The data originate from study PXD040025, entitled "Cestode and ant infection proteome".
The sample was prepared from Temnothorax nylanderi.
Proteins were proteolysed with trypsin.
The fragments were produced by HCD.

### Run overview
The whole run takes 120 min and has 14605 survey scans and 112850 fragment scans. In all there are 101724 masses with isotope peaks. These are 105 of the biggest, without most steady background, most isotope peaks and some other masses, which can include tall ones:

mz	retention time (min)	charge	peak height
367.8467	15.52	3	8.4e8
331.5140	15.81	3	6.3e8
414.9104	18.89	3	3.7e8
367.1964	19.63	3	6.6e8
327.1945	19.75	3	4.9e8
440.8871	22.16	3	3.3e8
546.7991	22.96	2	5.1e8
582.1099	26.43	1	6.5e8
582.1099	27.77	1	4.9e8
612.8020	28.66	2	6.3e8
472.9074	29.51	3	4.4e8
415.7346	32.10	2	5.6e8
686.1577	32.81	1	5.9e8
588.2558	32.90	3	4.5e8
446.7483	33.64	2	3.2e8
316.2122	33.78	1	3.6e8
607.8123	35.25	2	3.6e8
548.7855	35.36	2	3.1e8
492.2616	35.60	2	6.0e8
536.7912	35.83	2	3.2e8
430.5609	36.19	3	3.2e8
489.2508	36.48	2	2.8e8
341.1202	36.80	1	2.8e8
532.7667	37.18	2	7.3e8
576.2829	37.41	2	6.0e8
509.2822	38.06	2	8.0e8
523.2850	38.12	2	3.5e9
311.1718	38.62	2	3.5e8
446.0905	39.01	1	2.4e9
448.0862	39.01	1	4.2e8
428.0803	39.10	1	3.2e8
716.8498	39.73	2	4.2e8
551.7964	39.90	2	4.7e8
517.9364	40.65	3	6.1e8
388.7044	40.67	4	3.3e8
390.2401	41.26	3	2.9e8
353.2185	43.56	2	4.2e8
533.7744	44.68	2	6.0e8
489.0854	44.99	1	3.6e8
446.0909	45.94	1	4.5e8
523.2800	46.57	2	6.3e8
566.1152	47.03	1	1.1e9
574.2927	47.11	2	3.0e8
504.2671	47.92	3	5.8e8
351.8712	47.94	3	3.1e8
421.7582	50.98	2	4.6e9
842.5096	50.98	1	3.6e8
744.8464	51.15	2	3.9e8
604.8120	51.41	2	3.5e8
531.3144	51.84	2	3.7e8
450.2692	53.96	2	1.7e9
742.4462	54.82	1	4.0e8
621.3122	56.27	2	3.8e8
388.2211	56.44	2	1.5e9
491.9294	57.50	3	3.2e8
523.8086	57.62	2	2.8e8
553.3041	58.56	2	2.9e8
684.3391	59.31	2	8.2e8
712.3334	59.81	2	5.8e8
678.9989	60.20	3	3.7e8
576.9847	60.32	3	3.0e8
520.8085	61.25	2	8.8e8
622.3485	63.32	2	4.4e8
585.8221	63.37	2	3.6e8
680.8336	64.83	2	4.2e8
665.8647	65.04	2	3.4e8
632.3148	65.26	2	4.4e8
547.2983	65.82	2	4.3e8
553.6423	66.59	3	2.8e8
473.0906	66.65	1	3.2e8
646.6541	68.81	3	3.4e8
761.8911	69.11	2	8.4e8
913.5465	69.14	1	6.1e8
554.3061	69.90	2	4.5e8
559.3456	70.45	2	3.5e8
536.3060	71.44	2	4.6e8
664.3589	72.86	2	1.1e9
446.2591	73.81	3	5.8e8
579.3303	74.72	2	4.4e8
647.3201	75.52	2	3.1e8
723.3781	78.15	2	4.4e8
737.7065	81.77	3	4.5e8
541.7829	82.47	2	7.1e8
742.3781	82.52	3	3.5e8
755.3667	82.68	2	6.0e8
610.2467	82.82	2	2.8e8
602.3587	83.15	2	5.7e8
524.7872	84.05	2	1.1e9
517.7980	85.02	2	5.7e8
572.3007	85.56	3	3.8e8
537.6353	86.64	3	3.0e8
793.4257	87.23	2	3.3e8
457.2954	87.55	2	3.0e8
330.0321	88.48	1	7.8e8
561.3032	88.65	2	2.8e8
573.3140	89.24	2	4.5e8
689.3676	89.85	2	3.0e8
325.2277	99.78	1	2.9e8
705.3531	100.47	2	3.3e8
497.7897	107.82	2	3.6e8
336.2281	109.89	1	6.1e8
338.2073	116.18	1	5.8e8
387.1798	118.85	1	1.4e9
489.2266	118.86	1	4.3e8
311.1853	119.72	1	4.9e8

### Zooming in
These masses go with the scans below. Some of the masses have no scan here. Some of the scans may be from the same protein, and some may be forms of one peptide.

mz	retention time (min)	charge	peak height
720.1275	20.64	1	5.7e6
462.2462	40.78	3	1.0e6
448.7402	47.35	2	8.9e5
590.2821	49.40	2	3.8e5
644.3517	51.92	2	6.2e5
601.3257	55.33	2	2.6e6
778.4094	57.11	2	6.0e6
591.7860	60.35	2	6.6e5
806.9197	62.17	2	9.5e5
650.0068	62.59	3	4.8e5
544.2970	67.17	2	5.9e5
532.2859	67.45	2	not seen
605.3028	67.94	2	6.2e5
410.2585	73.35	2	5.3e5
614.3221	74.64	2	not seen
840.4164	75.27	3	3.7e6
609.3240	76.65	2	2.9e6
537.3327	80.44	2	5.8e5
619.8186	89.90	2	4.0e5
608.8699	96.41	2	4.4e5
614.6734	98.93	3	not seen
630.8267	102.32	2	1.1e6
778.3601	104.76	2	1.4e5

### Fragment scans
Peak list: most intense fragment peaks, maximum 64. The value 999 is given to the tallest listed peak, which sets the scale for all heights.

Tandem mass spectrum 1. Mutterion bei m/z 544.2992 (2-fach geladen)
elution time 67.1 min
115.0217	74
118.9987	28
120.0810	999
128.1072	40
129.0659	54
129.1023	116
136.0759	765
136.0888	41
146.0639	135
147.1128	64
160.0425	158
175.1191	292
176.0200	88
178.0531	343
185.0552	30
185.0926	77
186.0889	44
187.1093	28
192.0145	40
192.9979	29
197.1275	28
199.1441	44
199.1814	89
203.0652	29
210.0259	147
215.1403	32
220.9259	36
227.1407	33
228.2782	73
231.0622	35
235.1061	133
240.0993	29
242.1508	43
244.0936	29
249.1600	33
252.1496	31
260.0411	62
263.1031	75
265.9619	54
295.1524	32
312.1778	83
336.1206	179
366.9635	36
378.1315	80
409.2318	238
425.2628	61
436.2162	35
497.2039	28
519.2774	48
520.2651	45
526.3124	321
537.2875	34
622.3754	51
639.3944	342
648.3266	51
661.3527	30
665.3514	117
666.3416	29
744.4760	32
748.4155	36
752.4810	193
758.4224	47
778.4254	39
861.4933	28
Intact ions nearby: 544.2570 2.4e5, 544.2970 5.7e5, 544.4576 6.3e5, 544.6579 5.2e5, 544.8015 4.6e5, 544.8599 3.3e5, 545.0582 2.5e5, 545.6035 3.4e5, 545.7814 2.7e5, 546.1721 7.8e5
Best candidate: DGYLLTLHR
How sure: 0.99
From: Uncharacterized protein LOC112461630 (LOC112461630, A0A6J1QJV1, Temnothorax curvispinosus)
Assigned peaks:
- immonium Y, 136.0759
- y1, 175.1191
- y2-17, 295.1524
- y2, 312.1778
- b3, 336.1206
- y3, 425.2628
- y4, 526.3124
- y5-17, 622.3754
- y5, 639.3944
- y6, 752.4810

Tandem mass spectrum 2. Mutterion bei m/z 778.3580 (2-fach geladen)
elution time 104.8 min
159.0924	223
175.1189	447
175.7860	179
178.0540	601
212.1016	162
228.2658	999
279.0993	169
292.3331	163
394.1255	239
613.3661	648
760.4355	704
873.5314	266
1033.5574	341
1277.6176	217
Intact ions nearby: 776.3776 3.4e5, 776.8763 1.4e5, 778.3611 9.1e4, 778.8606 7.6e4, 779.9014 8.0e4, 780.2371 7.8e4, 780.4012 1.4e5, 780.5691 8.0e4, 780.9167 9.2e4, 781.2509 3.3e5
Best candidate: YDDEC(cam)IFPLLDR
How sure: 0.99
From: Neurexin-4 isoform X2 (LOC112452571, A0A6J1PH91, Temnothorax curvispinosus)
Assigned peaks:
- y1, 175.1189
- b2, 279.0993
- b3, 394.1255
- y5, 613.3661
- y6, 760.4355
- y7, 873.5314
- y8, 1033.5574
- y10, 1277.6176

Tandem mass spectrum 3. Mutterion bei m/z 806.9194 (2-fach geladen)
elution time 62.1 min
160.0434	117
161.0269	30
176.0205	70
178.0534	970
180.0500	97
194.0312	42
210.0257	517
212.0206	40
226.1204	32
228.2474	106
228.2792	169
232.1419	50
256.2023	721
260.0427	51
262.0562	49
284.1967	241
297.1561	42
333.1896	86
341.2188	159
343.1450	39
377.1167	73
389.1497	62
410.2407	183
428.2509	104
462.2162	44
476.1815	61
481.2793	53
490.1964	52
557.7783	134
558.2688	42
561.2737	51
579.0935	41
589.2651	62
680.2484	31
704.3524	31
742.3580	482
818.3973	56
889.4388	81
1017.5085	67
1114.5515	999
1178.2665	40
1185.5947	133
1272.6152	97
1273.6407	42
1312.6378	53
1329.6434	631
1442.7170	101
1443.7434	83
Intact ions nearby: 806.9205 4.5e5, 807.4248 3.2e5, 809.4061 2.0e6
Best candidate: (cam)-ILGSAPQANLEETGR
How sure: 0.80
From: ATP synthase subunit alpha (LOC112455339, A0A6J1PVT0, Temnothorax curvispinosus), if the peptide is right
Assigned peaks:
- int(PQ), 226.1204
- y2, 232.1419
- a2, 256.2023
- b2, 284.1967
- int(APQ), 297.1561
- y3, 333.1896
- b3, 341.2188
- b4-18, 410.2407
- b4, 428.2509
- b5-18, 481.2793
- y10^2, 557.7783
- y6, 704.3524
- y7, 818.3973
- y8, 889.4388
- y9, 1017.5085
- y10, 1114.5515
- y11, 1185.5947
- y12, 1272.6152
- y13-17, 1312.6378
- y13, 1329.6434
- y14, 1442.7170

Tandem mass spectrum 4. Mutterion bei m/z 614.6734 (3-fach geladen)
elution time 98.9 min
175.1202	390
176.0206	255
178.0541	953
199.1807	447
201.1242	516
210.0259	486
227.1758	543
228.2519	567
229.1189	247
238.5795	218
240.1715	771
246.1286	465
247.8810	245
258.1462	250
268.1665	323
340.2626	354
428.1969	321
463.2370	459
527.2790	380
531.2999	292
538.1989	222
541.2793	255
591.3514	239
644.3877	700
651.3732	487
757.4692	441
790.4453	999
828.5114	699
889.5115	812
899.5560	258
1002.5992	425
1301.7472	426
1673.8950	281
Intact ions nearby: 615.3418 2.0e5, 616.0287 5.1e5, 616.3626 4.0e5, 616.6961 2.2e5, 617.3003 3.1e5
Best candidate: unidentified

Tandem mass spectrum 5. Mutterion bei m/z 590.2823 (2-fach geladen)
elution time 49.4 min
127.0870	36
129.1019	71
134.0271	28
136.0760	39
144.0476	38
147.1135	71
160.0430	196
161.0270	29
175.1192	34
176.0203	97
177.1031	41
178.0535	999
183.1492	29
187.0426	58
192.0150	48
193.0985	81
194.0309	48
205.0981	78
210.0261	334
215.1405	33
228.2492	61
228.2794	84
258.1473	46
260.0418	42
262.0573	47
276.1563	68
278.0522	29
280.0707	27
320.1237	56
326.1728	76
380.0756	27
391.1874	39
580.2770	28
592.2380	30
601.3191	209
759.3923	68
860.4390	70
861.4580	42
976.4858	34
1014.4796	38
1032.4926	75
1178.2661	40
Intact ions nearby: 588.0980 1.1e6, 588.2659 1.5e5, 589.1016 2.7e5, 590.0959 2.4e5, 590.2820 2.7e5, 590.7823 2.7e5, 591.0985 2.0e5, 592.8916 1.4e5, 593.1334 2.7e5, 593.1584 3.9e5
Best candidate: FGDTGTPLDEK
How sure: 0.99
From: Neurexin-4 isoform X2 (LOC112452571, A0A6J1PH91, Temnothorax curvispinosus)
Assigned peaks:
- y1-18, 129.1019
- y1, 147.1135
- a2, 177.1031
- b2, 205.0981
- y2-18, 258.1473
- y2, 276.1563
- b3, 320.1237
- int(PLD), 326.1728
- y3, 391.1874
- y5, 601.3191
- y7, 759.3923
- y8, 860.4390
- y10-18, 1014.4796
- y10, 1032.4926

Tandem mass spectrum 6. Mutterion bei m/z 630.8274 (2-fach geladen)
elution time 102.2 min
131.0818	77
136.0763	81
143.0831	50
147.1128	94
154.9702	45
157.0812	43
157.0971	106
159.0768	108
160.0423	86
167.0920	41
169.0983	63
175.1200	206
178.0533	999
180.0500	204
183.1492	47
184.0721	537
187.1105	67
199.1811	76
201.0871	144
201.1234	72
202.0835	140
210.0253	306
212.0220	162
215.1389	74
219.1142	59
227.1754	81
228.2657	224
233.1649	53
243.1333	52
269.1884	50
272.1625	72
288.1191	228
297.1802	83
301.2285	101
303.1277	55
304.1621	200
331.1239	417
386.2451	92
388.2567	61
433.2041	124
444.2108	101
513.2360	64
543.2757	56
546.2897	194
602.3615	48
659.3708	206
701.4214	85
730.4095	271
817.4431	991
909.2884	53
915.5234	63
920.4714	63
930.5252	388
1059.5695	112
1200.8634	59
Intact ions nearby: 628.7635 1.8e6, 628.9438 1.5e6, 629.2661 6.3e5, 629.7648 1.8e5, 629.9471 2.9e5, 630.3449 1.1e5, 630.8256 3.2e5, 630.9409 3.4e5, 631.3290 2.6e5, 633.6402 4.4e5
Best candidate: (carb)-SAEISAILEER
How sure: 0.90
From: ATP synthase subunit alpha (LOC112455339, A0A6J1PVT0, Temnothorax curvispinosus)
Assigned peaks:
- int(SA-28), 131.0818
- int(SA), 159.0768
- y1, 175.1200
- b2-18, 184.0721
- int(IL-28), 199.1811
- int(AE), 201.0871
- int(IS), 201.1234
- b2, 202.0835
- int(EI-28), 215.1389
- int(IL), 227.1754
- int(EI), 243.1333
- int(ISA), 272.1625
- a3, 303.1277
- y2, 304.1621
- b3, 331.1239
- y3, 433.2041
- b4, 444.2108
- b5-18, 513.2360
- y4, 546.2897
- y5, 659.3708
- y6, 730.4095
- y7, 817.4431
- y8, 930.5252
- y9, 1059.5695

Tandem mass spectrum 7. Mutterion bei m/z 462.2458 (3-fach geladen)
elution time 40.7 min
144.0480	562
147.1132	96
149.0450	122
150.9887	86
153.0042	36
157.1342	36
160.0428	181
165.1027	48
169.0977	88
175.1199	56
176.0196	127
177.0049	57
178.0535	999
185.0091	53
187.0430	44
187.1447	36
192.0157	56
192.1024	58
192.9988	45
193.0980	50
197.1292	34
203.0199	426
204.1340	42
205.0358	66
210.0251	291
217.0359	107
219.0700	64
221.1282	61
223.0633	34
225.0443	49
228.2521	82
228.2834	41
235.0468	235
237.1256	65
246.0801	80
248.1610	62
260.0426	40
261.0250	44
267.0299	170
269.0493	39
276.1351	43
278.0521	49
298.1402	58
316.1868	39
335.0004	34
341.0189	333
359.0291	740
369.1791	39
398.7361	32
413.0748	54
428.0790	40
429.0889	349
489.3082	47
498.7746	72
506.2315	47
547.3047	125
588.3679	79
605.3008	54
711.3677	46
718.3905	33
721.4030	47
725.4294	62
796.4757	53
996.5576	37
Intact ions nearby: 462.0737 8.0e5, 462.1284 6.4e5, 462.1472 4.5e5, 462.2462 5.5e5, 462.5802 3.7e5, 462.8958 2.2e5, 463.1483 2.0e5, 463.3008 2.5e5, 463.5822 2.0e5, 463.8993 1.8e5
Best candidate: AGYPAEAHVIQTK
How sure: 0.90
From: Uncharacterized protein LOC112461630 (LOC112461630, A0A6J1QJV1, Temnothorax curvispinosus)
Assigned peaks:
- y1, 147.1132
- y2, 248.1610
- y7^2, 398.7361
- y4, 489.3082
- y9^2, 498.7746
- y10^2, 547.3047
- y5, 588.3679
- y6, 725.4294
- y7, 796.4757
- y9, 996.5576

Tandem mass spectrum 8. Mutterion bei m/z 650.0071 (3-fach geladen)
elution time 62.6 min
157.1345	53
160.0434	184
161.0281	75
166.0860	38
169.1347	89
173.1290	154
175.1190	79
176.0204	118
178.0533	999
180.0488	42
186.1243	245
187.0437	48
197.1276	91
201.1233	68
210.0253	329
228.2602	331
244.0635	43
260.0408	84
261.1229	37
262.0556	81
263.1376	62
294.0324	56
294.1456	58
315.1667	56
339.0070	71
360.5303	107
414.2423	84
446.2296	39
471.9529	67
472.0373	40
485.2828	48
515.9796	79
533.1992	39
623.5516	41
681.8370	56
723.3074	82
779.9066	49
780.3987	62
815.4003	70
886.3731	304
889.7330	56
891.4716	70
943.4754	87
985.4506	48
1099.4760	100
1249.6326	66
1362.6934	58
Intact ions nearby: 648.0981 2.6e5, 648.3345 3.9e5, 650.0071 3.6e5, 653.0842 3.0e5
Best candidate: VEHGGLLQGLQSQDAPAAR picked at isotope +1
How sure: 0.90
From: Kinesin light chain (LOC112463838, A0A6J1QUH7, Temnothorax curvispinosus)
Assigned peaks:
- y1, 175.1190
- a2, 201.1233
- y4, 414.2423
- b9^2, 446.2296
- y5, 485.2828
- y8, 815.4003
- b9, 891.4716
- y9, 943.4754

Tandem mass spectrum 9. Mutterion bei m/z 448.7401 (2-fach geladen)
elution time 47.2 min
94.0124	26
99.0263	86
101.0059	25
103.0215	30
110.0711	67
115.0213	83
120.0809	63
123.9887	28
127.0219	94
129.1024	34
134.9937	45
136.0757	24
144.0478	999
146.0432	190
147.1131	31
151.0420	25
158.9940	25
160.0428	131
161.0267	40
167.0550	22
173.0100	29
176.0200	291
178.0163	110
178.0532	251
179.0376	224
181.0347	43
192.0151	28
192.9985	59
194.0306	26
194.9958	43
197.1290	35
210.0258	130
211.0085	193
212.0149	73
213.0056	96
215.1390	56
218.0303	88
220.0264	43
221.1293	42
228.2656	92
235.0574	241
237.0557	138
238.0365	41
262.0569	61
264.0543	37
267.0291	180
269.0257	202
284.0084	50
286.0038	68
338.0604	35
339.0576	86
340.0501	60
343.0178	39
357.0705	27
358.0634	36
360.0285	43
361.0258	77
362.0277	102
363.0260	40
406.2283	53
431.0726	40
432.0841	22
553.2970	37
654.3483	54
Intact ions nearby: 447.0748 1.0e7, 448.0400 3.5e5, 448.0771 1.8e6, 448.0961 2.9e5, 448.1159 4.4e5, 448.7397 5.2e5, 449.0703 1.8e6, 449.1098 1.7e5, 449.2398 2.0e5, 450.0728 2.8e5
Best candidate: ELTFGTTK
How sure: 0.90
From: T-complex protein 1 subunit epsilon (LOC112466572, A0A6J1R644, Temnothorax curvispinosus)
Assigned peaks:
- immonium F, 120.0809
- y1-18, 129.1024
- y1, 147.1131
- a2, 215.1390
- y4, 406.2283
- y5, 553.2970
- y6, 654.3483

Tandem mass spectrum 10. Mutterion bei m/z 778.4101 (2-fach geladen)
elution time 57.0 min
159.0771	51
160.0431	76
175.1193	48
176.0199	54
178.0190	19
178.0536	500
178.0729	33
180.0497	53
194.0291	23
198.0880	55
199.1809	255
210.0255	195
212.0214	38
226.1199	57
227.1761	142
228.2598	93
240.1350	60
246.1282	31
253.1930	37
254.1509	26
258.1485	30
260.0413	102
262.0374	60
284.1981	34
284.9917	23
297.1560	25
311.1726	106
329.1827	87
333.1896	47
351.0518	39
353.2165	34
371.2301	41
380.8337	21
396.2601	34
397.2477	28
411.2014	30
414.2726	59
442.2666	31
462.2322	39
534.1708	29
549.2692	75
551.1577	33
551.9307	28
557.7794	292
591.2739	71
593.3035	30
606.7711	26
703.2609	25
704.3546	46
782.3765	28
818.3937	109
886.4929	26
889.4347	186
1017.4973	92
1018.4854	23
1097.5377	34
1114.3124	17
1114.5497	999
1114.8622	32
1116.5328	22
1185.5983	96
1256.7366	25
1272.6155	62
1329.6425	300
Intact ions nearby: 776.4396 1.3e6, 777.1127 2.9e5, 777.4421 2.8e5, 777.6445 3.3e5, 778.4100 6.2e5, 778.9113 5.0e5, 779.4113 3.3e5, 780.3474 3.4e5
Best candidate: ILGSAPQANLEETGR
How sure: 0.99
From: ATP synthase subunit alpha (LOC112455339, A0A6J1PVT0, Temnothorax curvispinosus)
Assigned peaks:
- int(SA), 159.0771
- y1, 175.1193
- a2, 199.1809
- int(PQ), 226.1199
- b2, 227.1761
- b3, 284.1981
- int(APQ), 297.1560
- int(LGSA), 329.1827
- y3, 333.1896
- b4-18, 353.2165
- b4, 371.2301
- int(PQAN), 411.2014
- a5, 414.2726
- b5, 442.2666
- y4, 462.2322
- y10-17^2, 549.2692
- y10^2, 557.7794
- y5, 591.2739
- y11^2, 593.3035
- y6, 704.3546
- y8, 889.4347
- y9, 1017.4973
- y10, 1114.5497
- y11, 1185.5983
- y12, 1272.6155
- y13, 1329.6425

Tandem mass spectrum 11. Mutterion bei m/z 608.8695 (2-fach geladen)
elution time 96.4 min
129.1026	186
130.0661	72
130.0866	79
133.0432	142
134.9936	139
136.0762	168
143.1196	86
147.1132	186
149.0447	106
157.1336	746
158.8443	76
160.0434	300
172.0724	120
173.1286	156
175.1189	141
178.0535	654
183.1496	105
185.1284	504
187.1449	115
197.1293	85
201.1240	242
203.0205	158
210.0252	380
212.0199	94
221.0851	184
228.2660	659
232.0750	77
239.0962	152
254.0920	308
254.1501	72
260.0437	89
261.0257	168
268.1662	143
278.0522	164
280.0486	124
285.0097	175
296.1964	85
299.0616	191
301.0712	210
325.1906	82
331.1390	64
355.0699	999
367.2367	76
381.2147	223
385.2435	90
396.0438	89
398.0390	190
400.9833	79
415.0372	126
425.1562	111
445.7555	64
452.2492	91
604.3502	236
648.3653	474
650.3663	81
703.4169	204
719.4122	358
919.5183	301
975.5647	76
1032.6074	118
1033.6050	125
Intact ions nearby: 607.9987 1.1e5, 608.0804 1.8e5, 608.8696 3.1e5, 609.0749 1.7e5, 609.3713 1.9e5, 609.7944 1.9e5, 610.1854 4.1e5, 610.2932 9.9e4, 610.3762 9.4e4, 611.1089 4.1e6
Best candidate: AIISLAPVAFSK
How sure: 0.99
From: Uncharacterized protein LOC112461630 (LOC112461630, A0A6J1QJV1, Temnothorax curvispinosus)
Assigned peaks:
- y1-18, 129.1026
- y1-17, 130.0866
- y1, 147.1132
- a2, 157.1336
- b2, 185.1284
- int(APV), 268.1662
- b4-18, 367.2367
- y3, 381.2147
- b4, 385.2435
- y4, 452.2492
- y6, 648.3653
- y7, 719.4122
- y9, 919.5183
- y10, 1032.6074
- y10+i, 1033.6050

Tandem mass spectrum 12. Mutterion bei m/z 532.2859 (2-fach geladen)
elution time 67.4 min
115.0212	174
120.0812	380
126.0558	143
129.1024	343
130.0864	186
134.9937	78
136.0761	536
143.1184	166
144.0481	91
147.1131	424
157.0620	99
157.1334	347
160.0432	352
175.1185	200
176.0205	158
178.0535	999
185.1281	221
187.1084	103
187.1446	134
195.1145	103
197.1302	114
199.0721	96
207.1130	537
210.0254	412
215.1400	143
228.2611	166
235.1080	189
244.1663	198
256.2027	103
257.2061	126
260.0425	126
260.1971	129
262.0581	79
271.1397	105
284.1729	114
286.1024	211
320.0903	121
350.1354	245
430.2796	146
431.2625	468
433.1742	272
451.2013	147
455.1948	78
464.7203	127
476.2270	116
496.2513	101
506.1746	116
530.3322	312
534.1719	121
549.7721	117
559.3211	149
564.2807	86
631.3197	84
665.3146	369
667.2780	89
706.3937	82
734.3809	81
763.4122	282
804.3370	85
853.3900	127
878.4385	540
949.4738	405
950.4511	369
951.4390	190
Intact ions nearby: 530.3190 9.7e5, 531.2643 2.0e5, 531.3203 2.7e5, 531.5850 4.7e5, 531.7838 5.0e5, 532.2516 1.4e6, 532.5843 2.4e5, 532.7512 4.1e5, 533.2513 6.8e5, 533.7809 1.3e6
Best candidate: IADGFELAAR picked at isotope +1
How sure: 0.99
From: T-complex protein 1 subunit epsilon (LOC112466572, A0A6J1R644, Temnothorax curvispinosus)
Assigned peaks:
- immonium F, 120.0812
- a2, 157.1334
- y1, 175.1185
- b2, 185.1281
- y4, 430.2796
- y5, 559.3211
- y6, 706.3937
- y7, 763.4122
- y8, 878.4385
- y9, 949.4738

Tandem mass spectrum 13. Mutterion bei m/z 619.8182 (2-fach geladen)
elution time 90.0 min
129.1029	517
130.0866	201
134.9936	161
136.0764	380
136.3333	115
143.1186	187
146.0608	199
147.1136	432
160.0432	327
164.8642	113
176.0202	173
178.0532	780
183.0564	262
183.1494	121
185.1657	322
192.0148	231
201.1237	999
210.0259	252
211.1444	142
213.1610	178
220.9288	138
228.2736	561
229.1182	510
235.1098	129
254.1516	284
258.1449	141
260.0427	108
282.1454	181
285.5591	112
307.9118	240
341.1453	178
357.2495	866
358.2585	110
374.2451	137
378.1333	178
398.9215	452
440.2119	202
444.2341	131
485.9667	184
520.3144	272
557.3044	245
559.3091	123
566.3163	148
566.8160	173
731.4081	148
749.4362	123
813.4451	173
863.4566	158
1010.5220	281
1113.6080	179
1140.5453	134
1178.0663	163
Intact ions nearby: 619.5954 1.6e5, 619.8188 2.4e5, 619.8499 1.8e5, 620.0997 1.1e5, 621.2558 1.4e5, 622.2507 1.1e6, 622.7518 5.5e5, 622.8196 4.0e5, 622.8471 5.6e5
Best candidate: VEFDDIYPLK
How sure: 0.80
From: Neurexin-4 isoform X2 (LOC112452571, A0A6J1PH91, Temnothorax curvispinosus), if the peptide is right
Assigned peaks:
- y1-18, 129.1029
- y1-17, 130.0866
- immonium Y, 136.0764
- y1, 147.1136
- a2, 201.1237
- b2, 229.1182
- y3, 357.2495
- int(FDD), 378.1333
- y4, 520.3144
- y6-17, 731.4081
- y7, 863.4566
- y8, 1010.5220

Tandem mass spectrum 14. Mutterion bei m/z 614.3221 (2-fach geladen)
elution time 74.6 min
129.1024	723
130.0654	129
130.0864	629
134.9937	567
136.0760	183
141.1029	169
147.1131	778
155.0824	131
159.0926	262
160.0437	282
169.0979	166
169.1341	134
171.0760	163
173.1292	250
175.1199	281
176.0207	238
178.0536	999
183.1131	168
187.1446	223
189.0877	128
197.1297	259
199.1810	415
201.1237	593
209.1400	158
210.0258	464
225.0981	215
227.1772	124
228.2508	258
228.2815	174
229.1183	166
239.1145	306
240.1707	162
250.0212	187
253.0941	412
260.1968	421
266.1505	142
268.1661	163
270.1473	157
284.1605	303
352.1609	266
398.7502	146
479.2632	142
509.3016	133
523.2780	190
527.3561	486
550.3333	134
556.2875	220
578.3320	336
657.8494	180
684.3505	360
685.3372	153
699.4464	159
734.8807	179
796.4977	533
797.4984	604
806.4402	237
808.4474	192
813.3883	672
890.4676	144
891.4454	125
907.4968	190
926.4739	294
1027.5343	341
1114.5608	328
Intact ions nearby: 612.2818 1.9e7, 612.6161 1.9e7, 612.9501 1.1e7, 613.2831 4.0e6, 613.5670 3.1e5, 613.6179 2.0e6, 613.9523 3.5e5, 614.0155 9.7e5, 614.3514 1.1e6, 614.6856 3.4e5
Best candidate: ISTLEQYAFR
How sure: 0.99
From: T-complex protein 1 subunit epsilon (LOC112466572, A0A6J1R644, Temnothorax curvispinosus)
Assigned peaks:
- immonium Y, 136.0760
- a2, 173.1292
- y1, 175.1199
- b2-18, 183.1131
- b2, 201.1237
- b3-18, 284.1605
- y4, 556.2875
- y5, 684.3505
- y6, 813.3883
- y7, 926.4739
- y8, 1027.5343
- y9, 1114.5608
Probable co-eluting peptide: LLDHVIDTHPATPGILK, 3+, precursor 614.02. Ions: y1 147.1131, b2 227.1772, y2 260.1968, b4 479.2632, y5 527.3561, b5 578.3320, y7 699.4464, y8 796.4977, b7 806.4402, b8 907.4968

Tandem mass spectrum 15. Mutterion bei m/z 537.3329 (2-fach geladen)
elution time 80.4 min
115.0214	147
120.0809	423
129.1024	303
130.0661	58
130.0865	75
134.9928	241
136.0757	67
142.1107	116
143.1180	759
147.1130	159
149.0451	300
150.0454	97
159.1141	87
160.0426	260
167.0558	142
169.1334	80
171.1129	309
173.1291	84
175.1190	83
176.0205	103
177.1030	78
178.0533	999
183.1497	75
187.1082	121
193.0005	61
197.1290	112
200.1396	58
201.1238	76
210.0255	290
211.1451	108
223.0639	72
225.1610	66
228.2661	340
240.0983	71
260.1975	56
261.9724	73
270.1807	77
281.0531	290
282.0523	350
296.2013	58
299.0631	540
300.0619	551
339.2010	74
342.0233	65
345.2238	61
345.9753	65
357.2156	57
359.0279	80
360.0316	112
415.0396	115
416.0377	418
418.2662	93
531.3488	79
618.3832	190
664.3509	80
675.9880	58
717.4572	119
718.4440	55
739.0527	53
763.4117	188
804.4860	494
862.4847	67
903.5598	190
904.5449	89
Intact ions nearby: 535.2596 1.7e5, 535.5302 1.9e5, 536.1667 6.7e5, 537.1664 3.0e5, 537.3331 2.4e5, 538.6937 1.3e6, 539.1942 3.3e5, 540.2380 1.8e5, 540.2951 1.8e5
Best candidate: GIVSVSLGTIK
How sure: 0.99
From: Modular serine protease-like (LOC112455805, A0A6J1PX25, Temnothorax curvispinosus)
Assigned peaks:
- y1-18, 129.1024
- y1-17, 130.0865
- a2, 143.1180
- y1, 147.1130
- b2, 171.1129
- y2, 260.1975
- b3, 270.1807
- b4-18, 339.2010
- b4, 357.2156
- y4, 418.2662
- y5, 531.3488
- y6, 618.3832
- y7, 717.4572
- y8, 804.4860
- y9, 903.5598

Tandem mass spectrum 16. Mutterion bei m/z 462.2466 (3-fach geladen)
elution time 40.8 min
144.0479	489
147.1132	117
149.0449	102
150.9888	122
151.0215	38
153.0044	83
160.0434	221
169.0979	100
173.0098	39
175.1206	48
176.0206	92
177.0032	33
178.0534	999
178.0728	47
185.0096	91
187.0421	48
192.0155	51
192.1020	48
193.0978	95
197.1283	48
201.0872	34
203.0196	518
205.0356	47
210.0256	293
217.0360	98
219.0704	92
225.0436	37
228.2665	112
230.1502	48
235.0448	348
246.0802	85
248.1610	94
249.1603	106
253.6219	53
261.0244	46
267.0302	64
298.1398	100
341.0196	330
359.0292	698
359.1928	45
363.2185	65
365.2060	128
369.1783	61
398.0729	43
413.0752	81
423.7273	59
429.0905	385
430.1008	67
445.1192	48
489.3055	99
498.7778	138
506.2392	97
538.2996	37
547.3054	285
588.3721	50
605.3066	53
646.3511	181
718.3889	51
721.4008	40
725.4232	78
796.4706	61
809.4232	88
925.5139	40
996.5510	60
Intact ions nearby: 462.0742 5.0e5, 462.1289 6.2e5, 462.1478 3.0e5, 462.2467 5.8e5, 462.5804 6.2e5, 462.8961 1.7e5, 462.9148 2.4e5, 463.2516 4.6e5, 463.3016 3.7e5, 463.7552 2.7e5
Same precursor as scan 7 and at about the same time. Shared peaks include that scan's y1, y2, y4, y5, y7, y9, y9^2 and y10^2.
Best candidate: AGYPAEAHVIQTK
How sure: 0.90
From: Uncharacterized protein LOC112461630 (LOC112461630, A0A6J1QJV1, Temnothorax curvispinosus)
Assigned peaks:
- y1, 147.1132
- y2-18, 230.1502
- y2, 248.1610
- y3-17, 359.1928
- y6^2, 363.2185
- y10^3, 365.2060
- y4, 489.3055
- y9^2, 498.7778
- y10-18^2, 538.2996
- y10^2, 547.3054
- y5, 588.3721
- y7, 796.4706
- y8, 925.5139
- y9, 996.5510

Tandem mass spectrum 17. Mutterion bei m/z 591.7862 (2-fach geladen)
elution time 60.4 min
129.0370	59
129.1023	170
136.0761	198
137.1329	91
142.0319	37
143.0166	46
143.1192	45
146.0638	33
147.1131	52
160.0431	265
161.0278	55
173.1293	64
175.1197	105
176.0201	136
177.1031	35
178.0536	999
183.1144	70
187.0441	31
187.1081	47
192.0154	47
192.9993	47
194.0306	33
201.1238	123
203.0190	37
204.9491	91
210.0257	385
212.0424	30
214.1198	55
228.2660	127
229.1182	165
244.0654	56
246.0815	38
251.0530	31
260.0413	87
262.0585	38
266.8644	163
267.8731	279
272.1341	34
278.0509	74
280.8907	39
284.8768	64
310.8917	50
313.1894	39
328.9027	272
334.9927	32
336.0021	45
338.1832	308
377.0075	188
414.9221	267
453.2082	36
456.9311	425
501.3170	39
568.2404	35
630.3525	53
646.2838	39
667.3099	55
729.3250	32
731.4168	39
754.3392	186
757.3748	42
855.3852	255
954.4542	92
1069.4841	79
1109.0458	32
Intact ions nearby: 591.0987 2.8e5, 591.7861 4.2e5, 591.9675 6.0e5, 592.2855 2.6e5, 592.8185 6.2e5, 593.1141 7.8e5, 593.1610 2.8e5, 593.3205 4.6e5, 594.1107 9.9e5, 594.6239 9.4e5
Best candidate: LDVTSVDDYR
How sure: 0.99
From: T-complex protein 1 subunit epsilon (LOC112466572, A0A6J1R644, Temnothorax curvispinosus)
Assigned peaks:
- immonium Y, 136.0761
- y1, 175.1197
- a2, 201.1238
- b2, 229.1182
- y2, 338.1832
- y3, 453.2082
- y4, 568.2404
- y5, 667.3099
- y6, 754.3392
- y7, 855.3852
- y8, 954.4542
- y9, 1069.4841

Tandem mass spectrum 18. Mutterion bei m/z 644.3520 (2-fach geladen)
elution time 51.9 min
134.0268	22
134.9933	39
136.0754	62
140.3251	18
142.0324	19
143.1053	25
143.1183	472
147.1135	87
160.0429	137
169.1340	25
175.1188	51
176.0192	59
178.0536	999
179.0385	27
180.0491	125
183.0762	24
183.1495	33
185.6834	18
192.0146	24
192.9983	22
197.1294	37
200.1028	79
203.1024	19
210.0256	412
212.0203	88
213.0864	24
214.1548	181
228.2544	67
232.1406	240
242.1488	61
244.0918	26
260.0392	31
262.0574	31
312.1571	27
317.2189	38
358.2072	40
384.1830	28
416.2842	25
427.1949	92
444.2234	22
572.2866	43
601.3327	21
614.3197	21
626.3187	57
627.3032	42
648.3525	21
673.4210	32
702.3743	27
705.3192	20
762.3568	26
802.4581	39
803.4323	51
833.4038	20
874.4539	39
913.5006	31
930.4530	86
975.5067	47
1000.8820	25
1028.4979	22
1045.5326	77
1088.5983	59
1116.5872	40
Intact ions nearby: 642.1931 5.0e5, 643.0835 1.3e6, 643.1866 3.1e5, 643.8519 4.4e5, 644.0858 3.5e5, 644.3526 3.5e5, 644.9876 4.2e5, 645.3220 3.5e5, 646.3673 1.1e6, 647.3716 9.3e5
Best candidate: AQLTATTSLPER
How sure: 0.85
From: Neurexin-4 isoform X2 (LOC112452571, A0A6J1PH91, Temnothorax curvispinosus)
Assigned peaks:
- y1, 175.1188
- b2-17, 183.0762
- b2, 200.1028
- y3-17, 384.1830
- y5, 601.3327
- y6, 702.3743
- y7, 803.4323
- y8, 874.4539
- y9, 975.5067
- y10, 1088.5983

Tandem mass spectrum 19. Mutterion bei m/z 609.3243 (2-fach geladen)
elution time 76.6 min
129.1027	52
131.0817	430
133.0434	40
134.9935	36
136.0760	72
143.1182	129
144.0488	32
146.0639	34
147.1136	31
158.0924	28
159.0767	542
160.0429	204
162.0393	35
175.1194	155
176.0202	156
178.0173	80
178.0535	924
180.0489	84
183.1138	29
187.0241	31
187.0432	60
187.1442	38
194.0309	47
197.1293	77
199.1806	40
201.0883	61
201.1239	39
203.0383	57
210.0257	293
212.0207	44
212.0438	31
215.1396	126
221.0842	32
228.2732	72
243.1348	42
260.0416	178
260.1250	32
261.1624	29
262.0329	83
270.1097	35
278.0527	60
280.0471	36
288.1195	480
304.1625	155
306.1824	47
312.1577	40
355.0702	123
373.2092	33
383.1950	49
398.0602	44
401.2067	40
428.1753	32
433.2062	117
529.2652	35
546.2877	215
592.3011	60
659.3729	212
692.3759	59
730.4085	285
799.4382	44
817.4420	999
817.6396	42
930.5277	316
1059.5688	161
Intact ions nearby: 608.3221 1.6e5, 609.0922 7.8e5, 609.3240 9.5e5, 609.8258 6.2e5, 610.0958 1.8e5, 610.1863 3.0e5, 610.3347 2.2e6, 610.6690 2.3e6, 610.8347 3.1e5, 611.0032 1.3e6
Relative to scan 6, the neutral mass is about 43.01 Da lighter. Shared peaks include scan 6's y2, y3, y4, y5, y6, y7, y8 and y9. Shifted by that mass: that scan's b2 to 159.0767, b3 to 288.1195, b4 to 401.2067.
Best candidate: SAEISAILEER
How sure: 0.99
From: ATP synthase subunit alpha (LOC112455339, A0A6J1PVT0, Temnothorax curvispinosus)
Assigned peaks:
- a2, 131.0817
- y1-17, 158.0924
- b2, 159.0767
- y1, 175.1194
- int(IS-18), 183.1138
- int(AE), 201.0883
- int(IS), 201.1239
- int(EI-28), 215.1396
- int(EI), 243.1348
- a3, 260.1250
- b3-18, 270.1097
- b3, 288.1195
- y2, 304.1625
- a4, 373.2092
- b4-18, 383.1950
- b4, 401.2067
- y3, 433.2062
- y4-17, 529.2652
- y4, 546.2877
- y5, 659.3729
- y6, 730.4085
- y7-18, 799.4382
- y7, 817.4420
- y8, 930.5277
- y9, 1059.5688

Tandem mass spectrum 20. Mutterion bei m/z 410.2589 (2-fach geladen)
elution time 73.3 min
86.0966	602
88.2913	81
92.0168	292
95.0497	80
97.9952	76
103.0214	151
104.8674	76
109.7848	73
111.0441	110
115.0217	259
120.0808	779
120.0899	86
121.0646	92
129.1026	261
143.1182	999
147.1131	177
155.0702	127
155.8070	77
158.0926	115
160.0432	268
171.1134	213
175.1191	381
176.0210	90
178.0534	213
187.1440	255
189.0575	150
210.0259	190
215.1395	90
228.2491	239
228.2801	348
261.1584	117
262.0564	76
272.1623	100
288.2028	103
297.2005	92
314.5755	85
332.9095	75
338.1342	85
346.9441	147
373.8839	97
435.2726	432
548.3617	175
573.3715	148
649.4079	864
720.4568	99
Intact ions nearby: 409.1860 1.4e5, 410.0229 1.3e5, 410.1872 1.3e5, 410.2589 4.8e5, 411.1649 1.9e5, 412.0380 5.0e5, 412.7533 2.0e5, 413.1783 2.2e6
Best candidate: AVTIFIR
How sure: 0.75
From: T-complex protein 1 subunit epsilon (LOC112466572, A0A6J1R644, Temnothorax curvispinosus), if the peptide is right
Assigned peaks:
- immonium L/I, 86.0966
- immonium F, 120.0808
- a2, 143.1182
- y1-17, 158.0926
- b2, 171.1134
- y1, 175.1191
- int(TI-28), 187.1440
- int(TI), 215.1395
- int(IF), 261.1584
- b3, 272.1623
- y2, 288.2028
- y3, 435.2726
- y4, 548.3617
- y5, 649.4079

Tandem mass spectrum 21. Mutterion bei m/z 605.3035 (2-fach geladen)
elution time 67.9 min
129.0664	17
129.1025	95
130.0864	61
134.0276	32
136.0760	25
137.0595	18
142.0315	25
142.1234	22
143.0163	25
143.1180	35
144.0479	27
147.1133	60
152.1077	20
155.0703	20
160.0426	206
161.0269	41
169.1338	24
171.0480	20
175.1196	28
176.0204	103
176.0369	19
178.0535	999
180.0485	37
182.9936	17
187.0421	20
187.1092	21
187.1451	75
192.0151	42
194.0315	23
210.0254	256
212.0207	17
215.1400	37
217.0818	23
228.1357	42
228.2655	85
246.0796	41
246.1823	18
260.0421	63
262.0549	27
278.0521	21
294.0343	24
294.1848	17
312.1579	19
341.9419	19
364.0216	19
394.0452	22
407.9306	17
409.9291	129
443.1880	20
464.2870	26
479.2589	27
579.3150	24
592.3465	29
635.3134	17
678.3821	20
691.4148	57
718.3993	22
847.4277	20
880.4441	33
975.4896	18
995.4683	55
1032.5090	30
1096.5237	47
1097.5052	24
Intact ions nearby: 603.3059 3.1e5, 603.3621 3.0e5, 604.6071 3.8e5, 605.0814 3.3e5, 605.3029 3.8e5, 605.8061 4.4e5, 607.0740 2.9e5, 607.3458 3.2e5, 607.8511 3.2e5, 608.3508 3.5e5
Best candidate: LTDSDVDAFVK
How sure: 0.90
From: Proteasome activator complex subunit 4 (DBV15_01961, A0A4S2KXK0, Temnothorax longispinosus)
Assigned peaks:
- y1-18, 129.1025
- y1-17, 130.0864
- y1, 147.1133
- a2, 187.1451
- b2, 215.1400
- y2, 246.1823
- b3-18, 312.1579
- y4, 464.2870
- y5, 579.3150
- y6, 678.3821
- y8, 880.4441
- y9, 995.4683
- y10, 1096.5237

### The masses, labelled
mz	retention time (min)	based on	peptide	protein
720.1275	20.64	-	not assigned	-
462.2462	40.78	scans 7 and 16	AGYPAEAHVIQTK	Uncharacterized protein LOC112461630 (A0A6J1QJV1)
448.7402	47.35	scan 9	ELTFGTTK	T-complex protein 1 subunit epsilon (A0A6J1R644)
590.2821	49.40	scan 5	FGDTGTPLDEK	Neurexin-4 isoform X2 (A0A6J1PH91)
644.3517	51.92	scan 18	AQLTATTSLPER	Neurexin-4 isoform X2 (A0A6J1PH91)
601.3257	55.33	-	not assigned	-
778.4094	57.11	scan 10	ILGSAPQANLEETGR	ATP synthase subunit alpha (A0A6J1PVT0)
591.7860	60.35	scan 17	LDVTSVDDYR	T-complex protein 1 subunit epsilon (A0A6J1R644)
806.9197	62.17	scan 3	(cam)-ILGSAPQANLEETGR (uncertain)	ATP synthase subunit alpha (A0A6J1PVT0), if the peptide is right
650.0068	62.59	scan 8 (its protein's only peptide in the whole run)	VEHGGLLQGLQSQDAPAAR picked at isotope +1	Kinesin light chain (A0A6J1QUH7) (rests on one peptide)
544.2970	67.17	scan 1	DGYLLTLHR	Uncharacterized protein LOC112461630 (A0A6J1QJV1)
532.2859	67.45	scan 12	IADGFELAAR picked at isotope +1	T-complex protein 1 subunit epsilon (A0A6J1R644)
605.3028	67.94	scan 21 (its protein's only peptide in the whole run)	LTDSDVDAFVK	Proteasome activator complex subunit 4 (A0A4S2KXK0) (rests on one peptide)
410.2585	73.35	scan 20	AVTIFIR (uncertain)	T-complex protein 1 subunit epsilon (A0A6J1R644), if the peptide is right
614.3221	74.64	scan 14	ISTLEQYAFR	T-complex protein 1 subunit epsilon (A0A6J1R644)
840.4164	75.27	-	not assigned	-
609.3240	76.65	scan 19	SAEISAILEER	ATP synthase subunit alpha (A0A6J1PVT0)
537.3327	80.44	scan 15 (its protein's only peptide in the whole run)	GIVSVSLGTIK	Modular serine protease-like (A0A6J1PX25) (rests on one peptide)
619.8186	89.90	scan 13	VEFDDIYPLK (uncertain)	Neurexin-4 isoform X2 (A0A6J1PH91), if the peptide is right
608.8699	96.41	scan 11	AIISLAPVAFSK	Uncharacterized protein LOC112461630 (A0A6J1QJV1)
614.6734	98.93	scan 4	not assigned	-
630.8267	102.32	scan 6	(carb)-SAEISAILEER	ATP synthase subunit alpha (A0A6J1PVT0)
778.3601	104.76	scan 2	YDDEC(cam)IFPLLDR	Neurexin-4 isoform X2 (A0A6J1PH91)

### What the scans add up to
- Scans 1, 7, 11 and 16: 3 peptides of Uncharacterized protein LOC112461630 (LOC112461630, A0A6J1QJV1, Temnothorax curvispinosus). These scans cover residues 65-86 and 210-221 of its 852 residues.
- Scans 2, 5 and 18: 3 peptides of Neurexin-4 isoform X2 (LOC112452571, A0A6J1PH91, Temnothorax curvispinosus). These scans cover residues 22-45 and 748-758 of its 1265 residues. Scan 13 may belong here too.
- Scans 6, 10 and 19: 2 peptides of ATP synthase subunit alpha (LOC112455339, A0A6J1PVT0, Temnothorax curvispinosus). These scans cover residues 43-68 of its 548 residues. Scan 3 may belong here too.
- Scans 9, 12, 14 and 17: 4 peptides of T-complex protein 1 subunit epsilon (LOC112466572, A0A6J1R644, Temnothorax curvispinosus). These scans cover residues 134-143, 267-276, 362-369 and 441-450 of its 541 residues. Scan 20 may belong here too.